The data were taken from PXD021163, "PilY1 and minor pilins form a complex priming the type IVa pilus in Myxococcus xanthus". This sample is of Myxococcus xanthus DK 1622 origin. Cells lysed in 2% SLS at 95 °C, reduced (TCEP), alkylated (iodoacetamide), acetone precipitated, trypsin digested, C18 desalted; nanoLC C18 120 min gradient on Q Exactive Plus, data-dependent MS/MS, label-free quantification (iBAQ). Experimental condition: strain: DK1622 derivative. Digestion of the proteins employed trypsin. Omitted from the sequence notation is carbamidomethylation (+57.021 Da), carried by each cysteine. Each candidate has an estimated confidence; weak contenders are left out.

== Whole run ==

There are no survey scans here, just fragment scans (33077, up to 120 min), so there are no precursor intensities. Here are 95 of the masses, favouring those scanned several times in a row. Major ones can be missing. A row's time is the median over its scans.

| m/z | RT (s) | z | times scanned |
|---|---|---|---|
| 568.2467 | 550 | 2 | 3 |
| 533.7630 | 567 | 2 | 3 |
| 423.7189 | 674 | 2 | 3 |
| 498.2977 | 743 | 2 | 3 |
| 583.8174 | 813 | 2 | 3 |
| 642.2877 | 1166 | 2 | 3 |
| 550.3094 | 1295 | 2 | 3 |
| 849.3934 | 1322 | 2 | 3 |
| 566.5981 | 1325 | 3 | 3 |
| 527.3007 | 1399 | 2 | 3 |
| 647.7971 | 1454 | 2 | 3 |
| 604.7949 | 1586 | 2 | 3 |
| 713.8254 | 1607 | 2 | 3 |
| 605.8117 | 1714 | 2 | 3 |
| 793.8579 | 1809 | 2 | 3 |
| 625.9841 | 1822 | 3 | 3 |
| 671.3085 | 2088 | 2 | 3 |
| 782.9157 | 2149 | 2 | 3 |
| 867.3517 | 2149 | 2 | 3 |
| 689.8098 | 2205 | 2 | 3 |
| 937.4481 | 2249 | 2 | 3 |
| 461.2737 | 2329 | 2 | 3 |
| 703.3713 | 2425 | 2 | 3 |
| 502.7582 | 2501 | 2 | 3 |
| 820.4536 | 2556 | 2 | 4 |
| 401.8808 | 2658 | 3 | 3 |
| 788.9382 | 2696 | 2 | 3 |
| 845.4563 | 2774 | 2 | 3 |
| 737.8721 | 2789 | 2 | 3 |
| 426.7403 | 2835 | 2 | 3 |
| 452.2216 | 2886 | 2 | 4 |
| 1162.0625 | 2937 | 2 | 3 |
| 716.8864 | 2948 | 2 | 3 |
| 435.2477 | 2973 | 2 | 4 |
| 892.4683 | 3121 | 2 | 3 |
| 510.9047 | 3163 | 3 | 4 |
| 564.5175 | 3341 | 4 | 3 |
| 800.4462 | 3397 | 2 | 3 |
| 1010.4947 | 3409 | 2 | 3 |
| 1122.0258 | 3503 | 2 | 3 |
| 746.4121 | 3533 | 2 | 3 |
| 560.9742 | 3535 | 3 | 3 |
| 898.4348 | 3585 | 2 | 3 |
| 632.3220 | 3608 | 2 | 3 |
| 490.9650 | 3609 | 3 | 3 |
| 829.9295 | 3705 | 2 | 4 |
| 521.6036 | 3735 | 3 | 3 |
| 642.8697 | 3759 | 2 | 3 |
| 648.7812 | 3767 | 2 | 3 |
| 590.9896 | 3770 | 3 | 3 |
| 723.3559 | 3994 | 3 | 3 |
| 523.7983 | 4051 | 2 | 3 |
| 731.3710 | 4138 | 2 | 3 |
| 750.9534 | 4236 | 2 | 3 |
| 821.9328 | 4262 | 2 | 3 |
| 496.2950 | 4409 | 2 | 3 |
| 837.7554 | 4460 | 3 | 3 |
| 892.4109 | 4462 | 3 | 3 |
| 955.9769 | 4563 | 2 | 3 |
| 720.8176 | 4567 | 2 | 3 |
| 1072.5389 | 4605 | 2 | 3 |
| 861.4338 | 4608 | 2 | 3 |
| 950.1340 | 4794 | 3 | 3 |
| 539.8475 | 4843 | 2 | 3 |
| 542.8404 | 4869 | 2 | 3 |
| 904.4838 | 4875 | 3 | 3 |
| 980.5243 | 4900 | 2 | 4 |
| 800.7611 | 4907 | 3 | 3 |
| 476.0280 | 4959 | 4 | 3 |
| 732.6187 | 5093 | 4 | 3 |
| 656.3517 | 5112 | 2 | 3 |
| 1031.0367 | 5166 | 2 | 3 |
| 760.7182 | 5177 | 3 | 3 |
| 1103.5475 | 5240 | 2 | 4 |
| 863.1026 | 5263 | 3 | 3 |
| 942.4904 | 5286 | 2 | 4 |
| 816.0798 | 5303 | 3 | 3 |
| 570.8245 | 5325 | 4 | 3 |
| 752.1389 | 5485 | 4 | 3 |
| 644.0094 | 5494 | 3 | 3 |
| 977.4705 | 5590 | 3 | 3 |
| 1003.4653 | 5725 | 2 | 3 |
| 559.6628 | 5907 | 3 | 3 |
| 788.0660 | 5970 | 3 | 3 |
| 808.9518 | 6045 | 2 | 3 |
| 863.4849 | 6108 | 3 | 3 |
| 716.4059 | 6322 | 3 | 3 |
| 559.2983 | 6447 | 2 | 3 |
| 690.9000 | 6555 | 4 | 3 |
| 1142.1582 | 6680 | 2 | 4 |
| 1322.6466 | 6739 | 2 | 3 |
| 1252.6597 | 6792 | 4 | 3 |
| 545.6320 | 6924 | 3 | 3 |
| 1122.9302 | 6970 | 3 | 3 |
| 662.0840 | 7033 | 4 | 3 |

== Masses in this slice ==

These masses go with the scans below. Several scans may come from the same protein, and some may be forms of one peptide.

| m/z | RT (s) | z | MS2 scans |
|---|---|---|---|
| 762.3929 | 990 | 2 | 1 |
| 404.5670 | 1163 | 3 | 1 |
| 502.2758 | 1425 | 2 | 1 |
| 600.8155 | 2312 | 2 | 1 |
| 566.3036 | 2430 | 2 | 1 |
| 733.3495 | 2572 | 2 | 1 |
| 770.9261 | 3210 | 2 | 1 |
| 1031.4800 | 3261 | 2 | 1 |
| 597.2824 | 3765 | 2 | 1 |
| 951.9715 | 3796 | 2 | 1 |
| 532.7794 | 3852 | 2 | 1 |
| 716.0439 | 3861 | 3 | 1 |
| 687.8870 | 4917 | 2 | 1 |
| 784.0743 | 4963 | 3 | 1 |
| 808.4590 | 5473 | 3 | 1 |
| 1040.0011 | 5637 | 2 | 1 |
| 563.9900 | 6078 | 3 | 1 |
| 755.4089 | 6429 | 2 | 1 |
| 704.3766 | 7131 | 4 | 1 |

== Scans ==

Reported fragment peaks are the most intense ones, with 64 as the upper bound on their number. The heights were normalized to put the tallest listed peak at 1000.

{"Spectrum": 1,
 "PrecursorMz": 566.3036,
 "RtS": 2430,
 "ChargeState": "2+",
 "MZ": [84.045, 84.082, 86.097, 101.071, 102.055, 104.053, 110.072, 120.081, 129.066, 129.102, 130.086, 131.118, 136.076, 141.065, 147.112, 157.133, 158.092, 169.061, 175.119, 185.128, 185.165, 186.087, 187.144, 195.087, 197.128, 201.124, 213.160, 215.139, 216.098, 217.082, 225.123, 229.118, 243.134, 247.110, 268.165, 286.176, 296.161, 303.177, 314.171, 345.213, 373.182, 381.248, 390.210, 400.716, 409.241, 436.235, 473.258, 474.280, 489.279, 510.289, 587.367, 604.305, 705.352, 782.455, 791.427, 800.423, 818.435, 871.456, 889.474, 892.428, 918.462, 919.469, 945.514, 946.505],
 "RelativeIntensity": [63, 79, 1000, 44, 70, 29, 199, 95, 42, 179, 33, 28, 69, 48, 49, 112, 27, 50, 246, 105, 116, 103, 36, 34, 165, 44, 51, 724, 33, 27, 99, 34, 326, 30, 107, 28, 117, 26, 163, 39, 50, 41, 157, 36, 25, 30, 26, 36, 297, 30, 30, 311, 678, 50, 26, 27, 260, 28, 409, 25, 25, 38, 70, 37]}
Peptide call: ELALTDVSQR
Reliability: 99%
Source protein: peptidylprolyl isomerase (MXAN_0469, Q1DF34)
Fragment assignments:
175.119 → y1 +R
303.177 → y2 +Q
390.210 → y3 +S
489.279 → y4 +V
604.305 → y5 +D
705.352 → y6 +T
818.435 → y7 +L
889.474 → y8 +A
243.134 → b2 +EL
314.171 → b3 +A
158.092 → y1-17
373.182 → y3-17
800.423 → y7-18
400.716 → y7-18^2
871.456 → y8-18
436.235 → y8-18^2
225.123 → b2-18
296.161 → b3-18
409.241 → b4-18
510.289 → b5-18
102.055 → a1
215.139 → a2
286.176 → a3
157.133 → LA-28 internal
185.128 → LA internal
216.098 → SQ internal
217.082 → TD internal
84.045 → immonium E-18
86.097 → immonium L/I
101.071 → immonium Q

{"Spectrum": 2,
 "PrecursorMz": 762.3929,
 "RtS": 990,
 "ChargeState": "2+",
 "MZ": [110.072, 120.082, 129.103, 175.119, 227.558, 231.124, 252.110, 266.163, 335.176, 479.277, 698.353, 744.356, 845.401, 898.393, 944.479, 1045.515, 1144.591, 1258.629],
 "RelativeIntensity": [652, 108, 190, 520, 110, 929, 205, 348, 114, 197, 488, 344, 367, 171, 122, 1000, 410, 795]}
Peptide call: KHNVTVTPEEVDR
Reliability: 99%
Source protein: peptidylprolyl isomerase (MXAN_0469, Q1DF34)
Fragment assignments:
175.119 → y1 +R
744.356 → y6
845.401 → y7 +T
944.479 → y8 +V
1045.515 → y9 +T
1144.591 → y10 +V
1258.629 → y11 +N
698.353 → y12^2 +H
266.163 → b2 +KH
479.277 → b4 +NV
252.110 → HN internal
110.072 → immonium H

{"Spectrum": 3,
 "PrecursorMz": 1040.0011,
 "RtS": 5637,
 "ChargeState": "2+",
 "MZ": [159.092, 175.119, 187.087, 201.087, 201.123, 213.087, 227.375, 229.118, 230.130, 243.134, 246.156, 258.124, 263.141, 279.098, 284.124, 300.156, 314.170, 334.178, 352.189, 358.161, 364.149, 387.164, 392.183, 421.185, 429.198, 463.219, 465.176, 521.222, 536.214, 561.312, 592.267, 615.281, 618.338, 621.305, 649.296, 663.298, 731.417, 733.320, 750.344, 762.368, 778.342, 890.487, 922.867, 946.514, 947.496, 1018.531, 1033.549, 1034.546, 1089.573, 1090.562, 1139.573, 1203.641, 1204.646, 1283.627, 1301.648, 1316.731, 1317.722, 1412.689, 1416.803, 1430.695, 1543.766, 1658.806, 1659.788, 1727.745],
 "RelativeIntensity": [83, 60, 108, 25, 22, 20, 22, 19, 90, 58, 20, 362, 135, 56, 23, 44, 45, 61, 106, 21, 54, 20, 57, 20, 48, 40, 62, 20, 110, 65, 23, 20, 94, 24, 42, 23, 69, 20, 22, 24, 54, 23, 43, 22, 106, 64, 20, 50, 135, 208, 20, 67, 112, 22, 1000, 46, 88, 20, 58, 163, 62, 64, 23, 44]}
Peptide call: AWYDLEPDAASELGPFAAR
Reliability: 90%
Source protein: HIT domain-containing protein (MXAN_0521, Q1DEY3)
Fragment assignments:
175.119 → y1 +R
246.156 → y2 +A
561.312 → y5 +PFA
618.338 → y6 +G
731.417 → y7 +L
947.496 → y9 +SE
1018.531 → y10 +A
1089.573 → y11 +A
1301.648 → y13 +PD
1430.695 → y14 +E
1543.766 → y15 +L
1658.806 → y16 +D
258.124 → b2 +AW
421.185 → b3 +Y
536.214 → b4 +D
649.296 → b5 +L
778.342 → b6 +E
1283.627 → y13-18
1412.689 → y14-18
230.130 → a2
621.305 → a5
750.344 → a6
201.123 → DL-28 internal
213.087 → PD internal
229.118 → DL internal
243.134 → LE internal
279.098 → YD internal
284.124 → PDA internal
300.156 → ELG internal
358.161 → DLE internal
392.183 → YDL internal
465.176 → WYD internal
521.222 → YDLE internal
159.092 → immonium W

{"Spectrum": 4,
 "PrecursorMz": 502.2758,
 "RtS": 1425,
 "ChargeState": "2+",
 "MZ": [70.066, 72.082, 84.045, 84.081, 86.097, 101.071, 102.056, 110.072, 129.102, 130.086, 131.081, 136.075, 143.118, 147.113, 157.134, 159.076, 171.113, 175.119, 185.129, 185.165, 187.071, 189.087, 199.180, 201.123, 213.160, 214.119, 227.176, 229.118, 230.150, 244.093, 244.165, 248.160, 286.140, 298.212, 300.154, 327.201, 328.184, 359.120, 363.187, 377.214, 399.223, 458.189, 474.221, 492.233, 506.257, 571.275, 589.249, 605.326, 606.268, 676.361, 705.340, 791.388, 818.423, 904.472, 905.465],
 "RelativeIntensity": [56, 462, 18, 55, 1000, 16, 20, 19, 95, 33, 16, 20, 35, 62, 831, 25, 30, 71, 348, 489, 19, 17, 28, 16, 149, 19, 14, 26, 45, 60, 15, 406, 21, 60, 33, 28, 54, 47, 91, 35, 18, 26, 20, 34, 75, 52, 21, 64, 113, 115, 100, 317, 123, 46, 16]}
Peptide call: VLDAVETTR
Reliability: 99%
Source protein: Nucleoside triphosphate pyrophosphatase (MXAN_1986, Q1DAV2)
Fragment assignments:
175.119 → y1 +R
377.214 → y3 +TT
506.257 → y4 +E
605.326 → y5 +V
676.361 → y6 +A
791.388 → y7 +D
904.472 → y8 +L
213.160 → b2 +VL
328.184 → b3 +D
399.223 → b4 +A
185.165 → a2
143.118 → AV-28 internal
159.076 → DA-28 internal
171.113 → AV internal
187.071 → DA internal
201.123 → LD-28 internal
229.118 → LD internal
286.140 → DAV internal
300.154 → LDA internal
72.082 → immonium V
84.045 → immonium E-18
86.097 → immonium L/I
102.056 → immonium E

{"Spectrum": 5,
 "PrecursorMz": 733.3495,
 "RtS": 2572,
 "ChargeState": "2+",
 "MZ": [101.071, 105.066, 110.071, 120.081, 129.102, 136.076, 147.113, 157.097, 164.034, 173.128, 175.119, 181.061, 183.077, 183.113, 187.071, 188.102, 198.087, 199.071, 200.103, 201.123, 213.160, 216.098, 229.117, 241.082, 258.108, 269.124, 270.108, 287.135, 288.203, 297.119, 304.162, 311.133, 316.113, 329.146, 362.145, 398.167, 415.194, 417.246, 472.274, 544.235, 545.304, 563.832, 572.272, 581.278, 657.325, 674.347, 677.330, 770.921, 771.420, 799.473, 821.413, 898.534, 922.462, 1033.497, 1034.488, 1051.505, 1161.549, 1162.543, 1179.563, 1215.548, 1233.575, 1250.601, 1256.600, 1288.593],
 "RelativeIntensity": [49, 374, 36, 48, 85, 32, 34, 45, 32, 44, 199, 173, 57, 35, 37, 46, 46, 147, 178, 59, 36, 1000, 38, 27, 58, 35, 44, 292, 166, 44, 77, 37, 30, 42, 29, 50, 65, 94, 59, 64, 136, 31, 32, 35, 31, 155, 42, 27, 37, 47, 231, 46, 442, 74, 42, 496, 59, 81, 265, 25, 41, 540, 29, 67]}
Peptide call: SQAQETFEQELR
Reliability: 99%
Source protein: peptidylprolyl isomerase (MXAN_0469, Q1DF34)
Fragment assignments:
175.119 → y1 +R
288.203 → y2 +L
417.246 → y3 +E
545.304 → y4 +Q
674.347 → y5 +E
821.413 → y6 +F
922.462 → y7 +T
1051.505 → y8 +E
1179.563 → y9 +Q
1250.601 → y10 +A
216.098 → b2 +SQ
287.135 → b3 +A
415.194 → b4 +Q
544.235 → b5 +E
657.325 → y5-17
1033.497 → y8-18
1034.488 → y8-17
1161.549 → y9-18
1162.543 → y9-17
581.278 → y9-18^2
1233.575 → y10-17
198.087 → b2-18
199.071 → b2-17
269.124 → b3-18
270.108 → b3-17
398.167 → b4-17
188.102 → a2
200.103 → QA internal
258.108 → QE internal
311.133 → AQE-18 internal
329.146 → AQE internal
101.071 → immonium Q
120.081 → immonium F

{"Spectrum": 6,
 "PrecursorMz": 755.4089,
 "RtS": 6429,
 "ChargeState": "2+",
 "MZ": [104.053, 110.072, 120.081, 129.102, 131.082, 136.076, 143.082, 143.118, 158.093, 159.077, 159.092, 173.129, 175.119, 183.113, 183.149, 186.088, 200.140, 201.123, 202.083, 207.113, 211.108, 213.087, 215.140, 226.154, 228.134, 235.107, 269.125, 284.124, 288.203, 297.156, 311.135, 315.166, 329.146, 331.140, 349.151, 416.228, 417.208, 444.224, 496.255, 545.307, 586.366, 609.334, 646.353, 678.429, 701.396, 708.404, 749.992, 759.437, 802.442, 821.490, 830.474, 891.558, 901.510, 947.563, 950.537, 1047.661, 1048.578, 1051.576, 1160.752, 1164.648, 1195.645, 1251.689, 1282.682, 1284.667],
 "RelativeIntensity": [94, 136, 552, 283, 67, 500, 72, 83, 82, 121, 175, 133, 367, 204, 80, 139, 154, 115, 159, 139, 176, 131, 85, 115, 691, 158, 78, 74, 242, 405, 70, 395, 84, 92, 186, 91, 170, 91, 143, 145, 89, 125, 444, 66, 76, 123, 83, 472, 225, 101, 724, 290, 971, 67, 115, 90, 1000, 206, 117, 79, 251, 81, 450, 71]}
Peptide call: INSFFAALTQELR
Reliability: 99%
Source protein: non-specific serine/threonine protein kinase (MXAN_0709, Q1DEE6)
Fragment assignments:
175.119 → y1 +R
288.203 → y2 +L
545.307 → y4 +QE
646.353 → y5 +T
759.437 → y6 +L
830.474 → y7 +A
901.510 → y8 +A
1048.578 → y9 +F
1195.645 → y10 +F
1282.682 → y11 +S
228.134 → b2 +IN
315.166 → b3 +S
158.093 → y1-17
211.108 → b2-17
297.156 → b3-18
444.224 → b4-18
200.140 → a2
143.082 → AA internal
202.083 → NS internal
207.113 → SF-28 internal
215.140 → LT internal
235.107 → SF internal
331.140 → NSF-18 internal
349.151 → NSF internal
120.081 → immonium F

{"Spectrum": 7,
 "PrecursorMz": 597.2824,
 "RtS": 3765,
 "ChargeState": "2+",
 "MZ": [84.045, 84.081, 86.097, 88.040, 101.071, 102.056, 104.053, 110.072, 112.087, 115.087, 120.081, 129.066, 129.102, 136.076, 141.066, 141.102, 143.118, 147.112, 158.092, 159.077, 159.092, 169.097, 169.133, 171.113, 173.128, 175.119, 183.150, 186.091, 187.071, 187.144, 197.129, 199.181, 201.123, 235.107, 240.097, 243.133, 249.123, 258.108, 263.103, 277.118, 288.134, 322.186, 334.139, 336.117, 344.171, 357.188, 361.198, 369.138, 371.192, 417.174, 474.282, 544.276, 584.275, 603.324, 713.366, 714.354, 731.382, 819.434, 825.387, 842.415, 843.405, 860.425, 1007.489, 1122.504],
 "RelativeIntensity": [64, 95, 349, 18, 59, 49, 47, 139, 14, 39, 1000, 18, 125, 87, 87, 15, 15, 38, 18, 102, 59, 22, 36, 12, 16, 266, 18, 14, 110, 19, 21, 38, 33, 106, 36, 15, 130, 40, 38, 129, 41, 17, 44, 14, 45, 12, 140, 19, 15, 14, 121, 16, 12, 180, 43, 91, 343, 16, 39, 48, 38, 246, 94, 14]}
Peptide call: ADFEQELWR
Reliability: 99%
Source protein: peptidylprolyl isomerase (MXAN_0469, Q1DF34)
Fragment assignments:
175.119 → y1 +R
361.198 → y2 +W
474.282 → y3 +L
603.324 → y4 +E
731.382 → y5 +Q
860.425 → y6 +E
1007.489 → y7 +F
187.071 → b2 +AD
334.139 → b3 +F
158.092 → y1-17
344.171 → y2-17
713.366 → y5-18
714.354 → y5-17
357.188 → y5-18^2
842.415 → y6-18
843.405 → y6-17
159.077 → a2
235.107 → DF-28 internal
240.097 → EQ-18 internal
243.133 → EL internal
249.123 → FE-28 internal
258.108 → EQ internal
263.103 → DF internal
277.118 → FE internal
371.192 → QEL internal
84.045 → immonium E-18
86.097 → immonium L/I
88.040 → immonium D
101.071 → immonium Q
102.056 → immonium E
112.087 → immonium R-17
120.081 → immonium F
159.092 → immonium W

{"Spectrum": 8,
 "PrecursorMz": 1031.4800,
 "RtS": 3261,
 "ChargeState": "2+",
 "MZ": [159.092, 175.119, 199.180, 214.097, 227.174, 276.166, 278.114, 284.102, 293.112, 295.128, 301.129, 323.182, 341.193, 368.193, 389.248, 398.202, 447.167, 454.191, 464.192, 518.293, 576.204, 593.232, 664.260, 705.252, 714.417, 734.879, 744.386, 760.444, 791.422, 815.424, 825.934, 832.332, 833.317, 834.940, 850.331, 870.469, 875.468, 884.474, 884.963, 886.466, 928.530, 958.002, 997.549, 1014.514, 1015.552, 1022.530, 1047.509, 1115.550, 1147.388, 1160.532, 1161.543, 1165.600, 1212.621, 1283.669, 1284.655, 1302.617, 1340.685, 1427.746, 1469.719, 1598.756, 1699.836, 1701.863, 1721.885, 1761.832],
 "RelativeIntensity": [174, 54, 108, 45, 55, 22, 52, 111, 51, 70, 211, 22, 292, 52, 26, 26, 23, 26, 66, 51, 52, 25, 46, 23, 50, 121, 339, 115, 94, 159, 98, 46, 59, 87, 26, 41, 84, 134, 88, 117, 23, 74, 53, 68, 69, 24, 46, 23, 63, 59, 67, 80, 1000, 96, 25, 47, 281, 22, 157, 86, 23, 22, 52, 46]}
Peptide call: WNYEEGAPTQAAPEELTR
Reliability: 99%
Source protein: Lipoprotein (MXAN_3906, Q1D5I7)
Fragment assignments:
175.119 → y1 +R
276.166 → y2 +T
389.248 → y3 +L
518.293 → y4 +E
744.386 → y6 +PE
815.424 → y7 +A
886.466 → y8 +A
1014.514 → y9 +Q
1115.550 → y10 +T
1212.621 → y11 +P
1283.669 → y12 +A
1340.685 → y13 +G
1469.719 → y14 +E
1598.756 → y15 +E
1761.832 → y16 +Y
301.129 → b2 +WN
464.192 → b3 +Y
593.232 → b4 +E
850.331 → b7 +EGA
284.102 → b2-17
447.167 → b3-17
576.204 → b4-17
705.252 → b5-17
832.332 → b7-18
833.317 → b7-17
278.114 → NY internal
293.112 → YE internal
368.193 → QAAP internal
398.202 → APTQ internal
159.092 → immonium W

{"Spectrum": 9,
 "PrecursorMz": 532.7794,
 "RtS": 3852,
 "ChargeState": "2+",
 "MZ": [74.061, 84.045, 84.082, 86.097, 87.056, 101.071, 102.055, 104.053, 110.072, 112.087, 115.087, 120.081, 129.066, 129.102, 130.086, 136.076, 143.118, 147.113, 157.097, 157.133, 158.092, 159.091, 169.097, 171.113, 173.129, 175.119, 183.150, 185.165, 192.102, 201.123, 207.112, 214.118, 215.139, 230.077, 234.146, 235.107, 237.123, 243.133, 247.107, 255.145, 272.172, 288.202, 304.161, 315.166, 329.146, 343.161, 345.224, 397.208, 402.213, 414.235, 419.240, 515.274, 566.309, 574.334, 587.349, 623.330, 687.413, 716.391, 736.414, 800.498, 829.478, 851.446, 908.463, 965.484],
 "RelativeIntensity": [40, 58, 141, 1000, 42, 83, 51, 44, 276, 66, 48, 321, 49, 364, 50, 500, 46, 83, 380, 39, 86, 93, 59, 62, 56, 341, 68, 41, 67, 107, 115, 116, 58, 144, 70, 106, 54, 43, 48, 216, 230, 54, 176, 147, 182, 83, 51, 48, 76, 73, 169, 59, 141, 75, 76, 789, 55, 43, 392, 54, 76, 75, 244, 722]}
Peptide call: VGGDLGFFPR
Reliability: 99%
Source protein: peptidylprolyl isomerase (MXAN_0469, Q1DF34)
Fragment assignments:
175.119 → y1 +R
272.172 → y2 +P
419.240 → y3 +F
566.309 → y4 +F
623.330 → y5 +G
736.414 → y6 +L
851.446 → y7 +D
908.463 → y8 +G
965.484 → y9 +G
157.097 → b2 +VG
214.118 → b3 +G
329.146 → b4 +D
158.092 → y1-17
255.145 → y2-17
402.213 → y3-17
129.102 → a2
143.118 → LG-28 internal
171.113 → LG internal
230.077 → GGD internal
343.161 → GGDL internal
86.097 → immonium L/I
112.087 → immonium R-17
120.081 → immonium F

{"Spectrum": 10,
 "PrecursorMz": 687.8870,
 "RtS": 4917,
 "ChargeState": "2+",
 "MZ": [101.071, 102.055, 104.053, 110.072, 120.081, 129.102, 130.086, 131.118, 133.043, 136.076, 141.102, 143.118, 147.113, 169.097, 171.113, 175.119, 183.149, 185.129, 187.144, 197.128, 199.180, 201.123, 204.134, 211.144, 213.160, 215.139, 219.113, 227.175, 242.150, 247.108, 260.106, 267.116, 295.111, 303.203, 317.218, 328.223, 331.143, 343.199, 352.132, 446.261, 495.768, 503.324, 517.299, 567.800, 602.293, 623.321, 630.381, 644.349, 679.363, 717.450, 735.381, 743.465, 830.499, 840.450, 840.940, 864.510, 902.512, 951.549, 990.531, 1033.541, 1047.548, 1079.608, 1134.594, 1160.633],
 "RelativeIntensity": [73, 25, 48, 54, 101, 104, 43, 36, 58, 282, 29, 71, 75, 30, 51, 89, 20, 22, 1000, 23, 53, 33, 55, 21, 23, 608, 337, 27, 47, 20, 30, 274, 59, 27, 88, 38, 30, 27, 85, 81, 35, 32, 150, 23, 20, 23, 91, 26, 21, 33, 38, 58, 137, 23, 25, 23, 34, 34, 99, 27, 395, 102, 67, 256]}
Peptide call: TLLGCSLLAEGLK
Reliability: 99%
Source protein: non-specific serine/threonine protein kinase (MXAN_0709, Q1DEE6)
Fragment assignments:
147.113 → y1 +K
317.218 → y3 +GL
446.261 → y4 +E
517.299 → y5 +A
630.381 → y6 +L
743.465 → y7 +L
830.499 → y8 +S
990.531 → y9 +C
495.768 → y9^2
1047.548 → y10 +G
1160.633 → y11 +L
215.139 → b2 +TL
328.223 → b3 +L
129.102 → y1-18
130.086 → y1-17
197.128 → b2-18
187.144 → a2
143.118 → LG-28 internal
171.113 → LG internal
185.129 → LA internal
199.180 → LL-28 internal
201.123 → SL internal
227.175 → LL internal
331.143 → LGC internal
102.055 → immonium E
133.043 → immonium C(cam)
Further peaks fit a co-eluting peptide: YMGASFTLSLVGK, charge 2, m/z 687.36; its peaks: y2 204.134, b2 295.111, y3 303.203, b3 352.132, y7 717.450, y9 951.549, y11 1079.608

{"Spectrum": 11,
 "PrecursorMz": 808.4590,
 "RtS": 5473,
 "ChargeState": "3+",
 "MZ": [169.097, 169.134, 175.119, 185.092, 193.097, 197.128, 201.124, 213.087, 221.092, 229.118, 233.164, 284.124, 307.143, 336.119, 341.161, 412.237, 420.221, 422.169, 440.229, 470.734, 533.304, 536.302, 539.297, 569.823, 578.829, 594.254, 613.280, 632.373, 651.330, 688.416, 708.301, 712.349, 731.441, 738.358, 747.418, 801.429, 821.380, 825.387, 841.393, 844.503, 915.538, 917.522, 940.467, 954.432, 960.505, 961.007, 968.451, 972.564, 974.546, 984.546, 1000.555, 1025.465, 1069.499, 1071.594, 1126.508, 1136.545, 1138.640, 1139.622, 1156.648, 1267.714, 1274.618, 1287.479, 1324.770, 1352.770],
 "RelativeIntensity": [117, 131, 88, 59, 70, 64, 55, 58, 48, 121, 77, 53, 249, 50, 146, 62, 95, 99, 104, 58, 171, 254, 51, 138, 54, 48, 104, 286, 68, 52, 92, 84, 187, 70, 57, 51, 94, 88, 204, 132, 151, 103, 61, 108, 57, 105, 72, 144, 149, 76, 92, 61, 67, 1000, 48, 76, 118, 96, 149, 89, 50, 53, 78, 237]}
Peptide call: APGLVLHGVAGPSPVPGWVVISSAR
Reliability: 99%
Source protein: HIT domain-containing protein (MXAN_0521, Q1DEY3)
Fragment assignments:
175.119 → y1 +R
420.221 → y4 +SSA
533.304 → y5 +I
632.373 → y6 +V
731.441 → y7 +V
917.522 → y8 +W
974.546 → y9 +G
1071.594 → y10 +P
536.302 → y10^2
1267.714 → y12 +PV
169.097 → b2 +AP
688.416 → b7
844.503 → b9 +GV
915.538 → b10 +A
972.564 → b11 +G
1156.648 → b13 +PS
578.829 → b13^2
1352.770 → b15 +PV
984.546 → y20-18^2
1138.640 → b13-18
569.823 → b13-18^2
1324.770 → a15
169.134 → PV-28 internal
185.092 → PS internal
197.128 → PV internal
201.124 → IS internal
341.161 → PGW internal
440.229 → VPGW internal
539.297 → PGWVV internal

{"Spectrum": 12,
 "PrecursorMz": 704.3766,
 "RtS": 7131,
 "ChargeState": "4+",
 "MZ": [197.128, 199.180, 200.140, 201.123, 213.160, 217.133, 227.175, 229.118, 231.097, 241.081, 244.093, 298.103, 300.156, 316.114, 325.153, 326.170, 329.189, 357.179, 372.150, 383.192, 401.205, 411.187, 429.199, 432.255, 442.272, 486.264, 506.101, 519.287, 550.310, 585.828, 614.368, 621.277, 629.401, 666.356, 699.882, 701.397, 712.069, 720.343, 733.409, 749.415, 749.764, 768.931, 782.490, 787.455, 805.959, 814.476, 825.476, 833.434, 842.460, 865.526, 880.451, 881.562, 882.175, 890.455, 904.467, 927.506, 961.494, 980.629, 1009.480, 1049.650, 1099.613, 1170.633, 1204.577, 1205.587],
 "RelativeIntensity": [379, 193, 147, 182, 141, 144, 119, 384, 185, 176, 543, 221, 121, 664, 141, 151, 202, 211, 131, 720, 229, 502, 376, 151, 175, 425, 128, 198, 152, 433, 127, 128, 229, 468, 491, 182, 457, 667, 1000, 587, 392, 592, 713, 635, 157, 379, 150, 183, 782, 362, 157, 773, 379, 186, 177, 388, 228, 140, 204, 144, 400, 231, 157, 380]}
Peptide call: HPEAWVLGADQLVEVAGEVLSKPVDR
Reliability: 99%
Source protein: Nucleoside triphosphate pyrophosphatase (MXAN_1986, Q1DAV2)
Fragment assignments:
486.264 → y4
614.368 → y5 +K
701.397 → y6 +S
814.476 → y7 +L
1099.613 → y10 +GEV
550.310 → y10^2
1170.633 → y11 +A
585.828 → y11^2
699.882 → y13^2 +EV
749.415 → y14^2 +V
805.959 → y15^2 +L
927.506 → y17^2 +DQ
621.277 → b5
720.343 → b6 +V
833.434 → b7 +L
890.455 → b8 +G
961.494 → b9 +A
1204.577 → b11 +DQ
842.460 → b24^3
244.093 → GAD internal
300.156 → EVA internal
357.179 → DQL internal
372.150 → GADQ internal
Further peaks fit a co-eluting peptide: EEGIFAGGSSGAAIHVAVQLAK, charge 3, m/z 704.71; its peaks: b3 316.114, b4 429.199, y6 629.401, y8 865.526, y10 1049.650

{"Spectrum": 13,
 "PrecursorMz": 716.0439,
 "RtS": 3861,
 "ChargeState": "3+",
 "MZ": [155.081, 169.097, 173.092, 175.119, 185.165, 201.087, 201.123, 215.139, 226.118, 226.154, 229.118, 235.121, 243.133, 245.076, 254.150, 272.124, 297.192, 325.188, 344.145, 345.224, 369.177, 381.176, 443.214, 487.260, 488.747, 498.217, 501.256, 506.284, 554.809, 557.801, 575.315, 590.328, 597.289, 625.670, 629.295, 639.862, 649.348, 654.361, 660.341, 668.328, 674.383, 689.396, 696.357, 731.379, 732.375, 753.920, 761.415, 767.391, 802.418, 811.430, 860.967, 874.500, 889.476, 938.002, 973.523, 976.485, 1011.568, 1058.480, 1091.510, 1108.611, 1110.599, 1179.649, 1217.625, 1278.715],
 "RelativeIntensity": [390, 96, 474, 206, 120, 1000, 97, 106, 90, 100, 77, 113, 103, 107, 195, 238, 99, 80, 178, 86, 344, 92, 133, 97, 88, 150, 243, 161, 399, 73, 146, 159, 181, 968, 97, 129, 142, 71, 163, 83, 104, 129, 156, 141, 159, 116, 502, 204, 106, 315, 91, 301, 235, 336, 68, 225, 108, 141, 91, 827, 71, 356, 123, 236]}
Peptide call: AEAPGVDEVVAPHLSVTEAVR
Reliability: 99%
Source protein: Nucleoside triphosphate pyrophosphatase (MXAN_1986, Q1DAV2)
Fragment assignments:
175.119 → y1 +R
345.224 → y3 +AV
575.315 → y5 +TE
674.383 → y6 +V
761.415 → y7 +S
874.500 → y8 +L
506.284 → y9^2 +H
1108.611 → y10 +P
554.809 → y10^2
1179.649 → y11 +A
590.328 → y11^2
1278.715 → y12 +V
639.862 → y12^2
689.396 → y13^2 +V
753.920 → y14^2 +E
811.430 → y15^2 +D
860.967 → y16^2 +V
889.476 → y17^2 +G
938.002 → y18^2 +P
625.670 → y18^3
973.523 → y19^2 +A
649.348 → y19^3
201.087 → b2 +AE
272.124 → b3 +A
369.177 → b4 +P
173.092 → a2
155.081 → PG internal
169.097 → AP internal
201.123 → LS internal
226.118 → APG internal
229.118 → EV internal
235.121 → PH internal
245.076 → DE internal
254.150 → PGV internal
325.188 → APGV internal
344.145 → VDE internal
443.214 → VDEV internal
498.217 → PGVDE internal
597.289 → PGVDEV internal

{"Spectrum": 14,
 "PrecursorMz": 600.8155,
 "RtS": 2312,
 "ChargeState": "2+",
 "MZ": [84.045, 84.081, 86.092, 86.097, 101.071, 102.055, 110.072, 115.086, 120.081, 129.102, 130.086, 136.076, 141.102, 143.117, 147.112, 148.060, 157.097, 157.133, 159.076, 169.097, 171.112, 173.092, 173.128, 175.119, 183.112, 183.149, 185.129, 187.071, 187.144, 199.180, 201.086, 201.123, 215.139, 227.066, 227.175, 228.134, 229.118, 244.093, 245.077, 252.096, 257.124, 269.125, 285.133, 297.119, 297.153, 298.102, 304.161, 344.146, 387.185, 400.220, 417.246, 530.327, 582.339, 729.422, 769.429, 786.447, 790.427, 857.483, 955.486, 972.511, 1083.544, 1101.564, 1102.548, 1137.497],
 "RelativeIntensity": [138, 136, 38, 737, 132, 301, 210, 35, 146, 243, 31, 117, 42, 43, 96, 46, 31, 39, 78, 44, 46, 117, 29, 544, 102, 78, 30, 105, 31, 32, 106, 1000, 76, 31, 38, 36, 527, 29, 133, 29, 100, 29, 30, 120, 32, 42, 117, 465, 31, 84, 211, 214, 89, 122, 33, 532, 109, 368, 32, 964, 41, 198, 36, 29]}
Peptide call: VEDAGQALLER
Reliability: 99%
Source protein: Nucleoside triphosphate pyrophosphatase (MXAN_1986, Q1DAV2)
Fragment assignments:
175.119 → y1 +R
304.161 → y2 +E
417.246 → y3 +L
530.327 → y4 +L
729.422 → y6 +QA
786.447 → y7 +G
857.483 → y8 +A
972.511 → y9 +D
229.118 → b2 +VE
344.146 → b3 +D
400.220 → y3-17
955.486 → y9-17
1083.544 → y10-18
201.123 → a2
157.133 → AL-28 internal
159.076 → DA-28 internal
185.129 → AL internal
187.071 → DA internal
199.180 → LL-28 internal
227.066 → ED-18 internal
227.175 → LL internal
244.093 → DAG internal
245.077 → ED internal
257.124 → AGQ internal
84.045 → immonium E-18
86.097 → immonium L/I
101.071 → immonium Q
102.055 → immonium E

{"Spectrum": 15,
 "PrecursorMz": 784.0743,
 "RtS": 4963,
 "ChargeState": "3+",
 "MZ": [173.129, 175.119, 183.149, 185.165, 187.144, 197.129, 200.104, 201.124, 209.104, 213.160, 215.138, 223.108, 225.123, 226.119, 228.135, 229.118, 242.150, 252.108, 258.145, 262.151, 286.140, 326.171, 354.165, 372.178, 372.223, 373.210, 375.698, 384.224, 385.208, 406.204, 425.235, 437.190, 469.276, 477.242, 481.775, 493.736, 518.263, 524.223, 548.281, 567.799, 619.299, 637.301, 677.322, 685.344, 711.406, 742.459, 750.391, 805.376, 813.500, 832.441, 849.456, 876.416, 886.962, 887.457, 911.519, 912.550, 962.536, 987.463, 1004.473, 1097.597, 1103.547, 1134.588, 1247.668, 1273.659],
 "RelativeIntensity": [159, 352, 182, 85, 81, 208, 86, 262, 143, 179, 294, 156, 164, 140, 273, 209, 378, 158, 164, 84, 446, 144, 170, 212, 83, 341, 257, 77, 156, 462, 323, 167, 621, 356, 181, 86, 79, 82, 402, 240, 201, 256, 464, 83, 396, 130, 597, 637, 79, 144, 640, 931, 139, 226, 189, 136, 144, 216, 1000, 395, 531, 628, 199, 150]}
Peptide call: NHNASILVLDGLVQAQEAAGSSR
Reliability: 99%
Source protein: non-specific serine/threonine protein kinase (MXAN_0709, Q1DEE6)
Fragment assignments:
175.119 → y1 +R
262.151 → y2 +S
406.204 → y4 +GS
477.242 → y5 +A
548.281 → y6 +A
677.322 → y7 +E
805.376 → y8 +Q
876.416 → y9 +A
1004.473 → y10 +Q
1103.547 → y11 +V
1273.659 → y13 +GL
252.108 → b2 +NH
437.190 → b4 +NA
524.223 → b5 +S
637.301 → b6 +I
750.391 → b7 +L
375.698 → b7^2
849.456 → b8 +V
425.235 → b8^2
962.536 → b9 +L
481.775 → b9^2
1134.588 → b11 +DG
567.799 → b11^2
1247.668 → b12 +L
987.463 → y10-17
493.736 → y10-18^2
619.299 → b6-18
832.441 → b8-17
173.129 → SI-28 internal
185.165 → LV-28 internal
200.104 → QA internal
201.124 → SI internal
213.160 → LV internal
228.135 → VQ internal
229.118 → LD internal
286.140 → LDG internal
385.208 → VLDG internal
Further peaks fit a co-eluting peptide: EIEVWSLPGAIPEK, charge 2, m/z 784.42; its peaks: b3 372.178, y3 373.210, y7 711.406, y9 911.519, y10 1097.597

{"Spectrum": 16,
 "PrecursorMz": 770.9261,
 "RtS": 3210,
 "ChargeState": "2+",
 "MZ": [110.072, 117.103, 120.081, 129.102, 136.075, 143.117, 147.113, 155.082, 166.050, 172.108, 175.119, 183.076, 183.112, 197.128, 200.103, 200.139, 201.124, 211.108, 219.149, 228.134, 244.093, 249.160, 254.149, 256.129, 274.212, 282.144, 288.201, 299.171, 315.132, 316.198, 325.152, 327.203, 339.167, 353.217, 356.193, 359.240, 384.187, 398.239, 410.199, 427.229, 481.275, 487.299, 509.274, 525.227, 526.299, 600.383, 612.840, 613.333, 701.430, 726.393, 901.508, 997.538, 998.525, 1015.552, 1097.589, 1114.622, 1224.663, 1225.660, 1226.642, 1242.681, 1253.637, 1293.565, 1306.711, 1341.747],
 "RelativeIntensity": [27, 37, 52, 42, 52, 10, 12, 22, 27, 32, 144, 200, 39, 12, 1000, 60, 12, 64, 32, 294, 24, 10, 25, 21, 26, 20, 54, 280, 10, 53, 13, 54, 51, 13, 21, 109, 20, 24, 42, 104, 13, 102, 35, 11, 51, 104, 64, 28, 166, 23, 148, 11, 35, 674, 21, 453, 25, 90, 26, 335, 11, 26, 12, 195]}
Peptide call: AQVQVNEATLQAIR
Reliability: 99%
Source protein: peptidylprolyl isomerase (MXAN_0469, Q1DF34)
Fragment assignments:
175.119 → y1 +R
288.201 → y2 +I
359.240 → y3 +A
487.299 → y4 +Q
600.383 → y5 +L
701.430 → y6 +T
901.508 → y8 +EA
1015.552 → y9 +N
1114.622 → y10 +V
1242.681 → y11 +Q
1341.747 → y12 +V
200.103 → b2 +AQ
299.171 → b3 +V
427.229 → b4 +Q
526.299 → b5 +V
1253.637 → b12
997.538 → y9-18
998.525 → y9-17
1097.589 → y10-17
1224.663 → y11-18
1225.660 → y11-17
612.840 → y11-18^2
613.333 → y11-17^2
183.076 → b2-17
282.144 → b3-17
410.199 → b4-17
509.274 → b5-17
172.108 → a2
200.139 → QV-28 internal
228.134 → QV internal
244.093 → NE internal
315.132 → NEA internal
327.203 → VQV internal
356.193 → QVQ internal

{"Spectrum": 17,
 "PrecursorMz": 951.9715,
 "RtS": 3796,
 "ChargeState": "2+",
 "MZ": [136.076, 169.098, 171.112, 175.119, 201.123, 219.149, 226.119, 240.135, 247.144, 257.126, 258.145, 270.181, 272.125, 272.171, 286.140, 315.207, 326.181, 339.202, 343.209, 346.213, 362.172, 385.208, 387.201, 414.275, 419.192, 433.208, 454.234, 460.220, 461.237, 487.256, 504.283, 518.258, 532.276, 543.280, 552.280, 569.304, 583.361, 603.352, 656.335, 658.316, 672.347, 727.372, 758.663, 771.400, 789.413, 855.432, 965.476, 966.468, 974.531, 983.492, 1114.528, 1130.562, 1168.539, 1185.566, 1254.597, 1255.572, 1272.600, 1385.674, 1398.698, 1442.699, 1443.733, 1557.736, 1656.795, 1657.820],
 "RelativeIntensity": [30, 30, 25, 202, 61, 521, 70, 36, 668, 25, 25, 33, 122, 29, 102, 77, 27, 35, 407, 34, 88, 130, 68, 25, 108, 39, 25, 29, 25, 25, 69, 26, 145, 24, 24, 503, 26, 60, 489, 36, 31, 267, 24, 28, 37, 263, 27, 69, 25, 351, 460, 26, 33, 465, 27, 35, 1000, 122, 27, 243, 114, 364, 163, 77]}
Peptide call: VFVDGLSAMQQASPEPAR
Reliability: 99%
Source protein: non-specific serine/threonine protein kinase (MXAN_0709, Q1DEE6)
Fragment assignments:
175.119 → y1 +R
343.209 → y3 +PA
569.304 → y5 +PE
656.335 → y6 +S
727.372 → y7 +A
855.432 → y8 +Q
983.492 → y9 +Q
1114.528 → y10 +M
1185.566 → y11 +A
1272.600 → y12 +S
1385.674 → y13 +L
1442.699 → y14 +G
1557.736 → y15 +D
1656.795 → y16 +V
247.144 → b2 +VF
346.213 → b3 +V
461.237 → b4 +D
518.258 → b5 +G
789.413 → b8 +LSA
326.181 → y3-17
552.280 → y5-17
965.476 → y9-18
966.468 → y9-17
1168.539 → y11-17
1254.597 → y12-18
1255.572 → y12-17
771.400 → b8-18
219.149 → a2
169.098 → PA internal
171.112 → GL internal
201.123 → LS internal
240.135 → GLS-18 internal
257.126 → QQ internal
258.145 → GLS internal
272.125 → VDG internal
286.140 → DGL internal
362.172 → FVD internal
385.208 → VDGL internal
419.192 → FVDG internal

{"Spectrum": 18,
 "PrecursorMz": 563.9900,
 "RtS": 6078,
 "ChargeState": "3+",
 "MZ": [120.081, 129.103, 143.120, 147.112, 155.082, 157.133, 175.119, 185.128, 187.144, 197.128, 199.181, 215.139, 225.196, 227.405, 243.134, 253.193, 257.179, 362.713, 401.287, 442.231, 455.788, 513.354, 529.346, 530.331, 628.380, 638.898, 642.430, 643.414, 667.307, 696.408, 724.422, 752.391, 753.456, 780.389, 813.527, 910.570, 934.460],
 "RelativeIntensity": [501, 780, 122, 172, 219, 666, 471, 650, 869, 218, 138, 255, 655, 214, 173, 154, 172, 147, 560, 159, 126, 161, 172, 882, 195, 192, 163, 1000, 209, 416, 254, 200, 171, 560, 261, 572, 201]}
Peptide call: TLEEHGLPGLLELLR
Reliability: 99%
Source protein: non-specific serine/threonine protein kinase (MXAN_0709, Q1DEE6)
Fragment assignments:
175.119 → y1 +R
401.287 → y3 +LL
530.331 → y4 +E
643.414 → y5 +L
813.527 → y7 +GL
910.570 → y8 +P
455.788 → y8^2
215.139 → b2 +TL
667.307 → b6
780.389 → b7 +L
934.460 → b9 +PG
197.128 → b2-18
187.144 → a2
752.391 → a7
155.082 → PG internal
243.134 → LE internal

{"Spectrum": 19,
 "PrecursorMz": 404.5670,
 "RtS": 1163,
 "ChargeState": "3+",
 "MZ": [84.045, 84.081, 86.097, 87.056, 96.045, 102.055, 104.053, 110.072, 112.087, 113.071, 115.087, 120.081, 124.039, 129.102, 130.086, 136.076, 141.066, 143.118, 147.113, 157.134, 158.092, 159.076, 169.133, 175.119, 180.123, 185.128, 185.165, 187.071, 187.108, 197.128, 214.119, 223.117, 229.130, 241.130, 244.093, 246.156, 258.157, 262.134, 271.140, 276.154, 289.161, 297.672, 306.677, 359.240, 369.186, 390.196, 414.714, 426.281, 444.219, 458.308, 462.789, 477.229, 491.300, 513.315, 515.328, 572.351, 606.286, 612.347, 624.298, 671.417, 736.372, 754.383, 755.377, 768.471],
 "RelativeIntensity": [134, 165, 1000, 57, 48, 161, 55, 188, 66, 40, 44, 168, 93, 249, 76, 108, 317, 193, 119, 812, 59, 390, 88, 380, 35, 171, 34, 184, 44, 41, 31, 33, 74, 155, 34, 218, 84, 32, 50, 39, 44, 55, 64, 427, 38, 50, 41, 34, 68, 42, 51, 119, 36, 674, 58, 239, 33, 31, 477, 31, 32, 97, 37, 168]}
Peptide call: GETRPVGGVIAR
Reliability: 99%
Source protein: HIT domain-containing protein (MXAN_0521, Q1DEY3)
Fragment assignments:
175.119 → y1 +R
246.156 → y2 +A
359.240 → y3 +I
180.123 → y3^2
458.308 → y4 +V
515.328 → y5 +G
572.351 → y6 +G
671.417 → y7 +V
768.471 → y8 +P
462.789 → y9^2 +R
513.315 → y10^2 +T
187.071 → b2 +GE
444.219 → b4 +TR
271.140 → b5^2 +P
754.383 → b8 +VGG
158.092 → y1-17
229.130 → y2-17
262.134 → b5-18^2
736.372 → b8-18
369.186 → b8-17^2
159.076 → a2
157.134 → IA-28 internal
169.133 → PV-28 internal
185.128 → IA internal
197.128 → PV internal
214.119 → VGG internal
258.157 → TR internal
84.045 → immonium E-18
86.097 → immonium L/I
102.055 → immonium E
112.087 → immonium R-17

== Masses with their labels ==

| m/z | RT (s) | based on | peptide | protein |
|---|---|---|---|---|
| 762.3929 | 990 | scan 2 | KHNVTVTPEEVDR | peptidylprolyl isomerase (Q1DF34) |
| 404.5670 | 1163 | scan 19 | GETRPVGGVIAR | HIT domain-containing protein (Q1DEY3) |
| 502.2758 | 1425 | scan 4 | VLDAVETTR | MXAN_1986 |
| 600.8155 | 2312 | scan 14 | VEDAGQALLER | MXAN_1986 |
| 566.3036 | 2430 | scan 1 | ELALTDVSQR | peptidylprolyl isomerase (Q1DF34) |
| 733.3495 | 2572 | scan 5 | SQAQETFEQELR | peptidylprolyl isomerase (Q1DF34) |
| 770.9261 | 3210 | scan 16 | AQVQVNEATLQAIR | peptidylprolyl isomerase (Q1DF34) |
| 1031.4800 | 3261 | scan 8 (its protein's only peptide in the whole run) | WNYEEGAPTQAAPEELTR | Lipoprotein (Q1D5I7) (rests on one peptide) |
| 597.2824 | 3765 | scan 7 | ADFEQELWR | peptidylprolyl isomerase (Q1DF34) |
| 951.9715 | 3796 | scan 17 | VFVDGLSAMQQASPEPAR | non-specific serine/threonine protein kinase (Q1DEE6) |
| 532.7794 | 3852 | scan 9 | VGGDLGFFPR | peptidylprolyl isomerase (Q1DF34) |
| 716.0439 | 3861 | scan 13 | AEAPGVDEVVAPHLSVTEAVR | MXAN_1986 |
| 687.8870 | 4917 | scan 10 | TLLGCSLLAEGLK | non-specific serine/threonine protein kinase (Q1DEE6) |
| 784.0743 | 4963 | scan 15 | NHNASILVLDGLVQAQEAAGSSR | non-specific serine/threonine protein kinase (Q1DEE6) |
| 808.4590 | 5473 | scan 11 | APGLVLHGVAGPSPVPGWVVISSAR | HIT domain-containing protein (Q1DEY3) |
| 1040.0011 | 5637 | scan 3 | AWYDLEPDAASELGPFAAR | HIT domain-containing protein (Q1DEY3) |
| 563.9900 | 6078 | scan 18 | TLEEHGLPGLLELLR | non-specific serine/threonine protein kinase (Q1DEE6) |
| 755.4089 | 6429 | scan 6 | INSFFAALTQELR | non-specific serine/threonine protein kinase (Q1DEE6) |
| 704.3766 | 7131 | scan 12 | HPEAWVLGADQLVEVAGEVLSKPVDR | MXAN_1986 |

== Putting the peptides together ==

- Scans 1, 2, 5, 7, 9 and 16: 6 peptides of peptidylprolyl isomerase (MXAN_0469, Q1DF34). These scans cover residues 67-85, 113-125, 240-249, 311-322 and 325-338 of its 349 residues.
- Scans 3, 11 and 19: 3 peptides of HIT domain-containing protein (MXAN_0521, Q1DEY3). These scans cover residues 19-55 and 59-77 of its 150 residues.
- Scans 4, 12, 13 and 14: 4 peptides of Nucleoside triphosphate pyrophosphatase (MXAN_1986, Q1DAV2). These scans cover residues 26-46, 60-85, 115-123 and 152-162 of its 190 residues.
- Scans 6, 10, 15, 17 and 18: 5 peptides of non-specific serine/threonine protein kinase (MXAN_0709, Q1DEE6). These scans cover residues 103-117, 122-144, 280-292 and 360-390 of its 491 residues.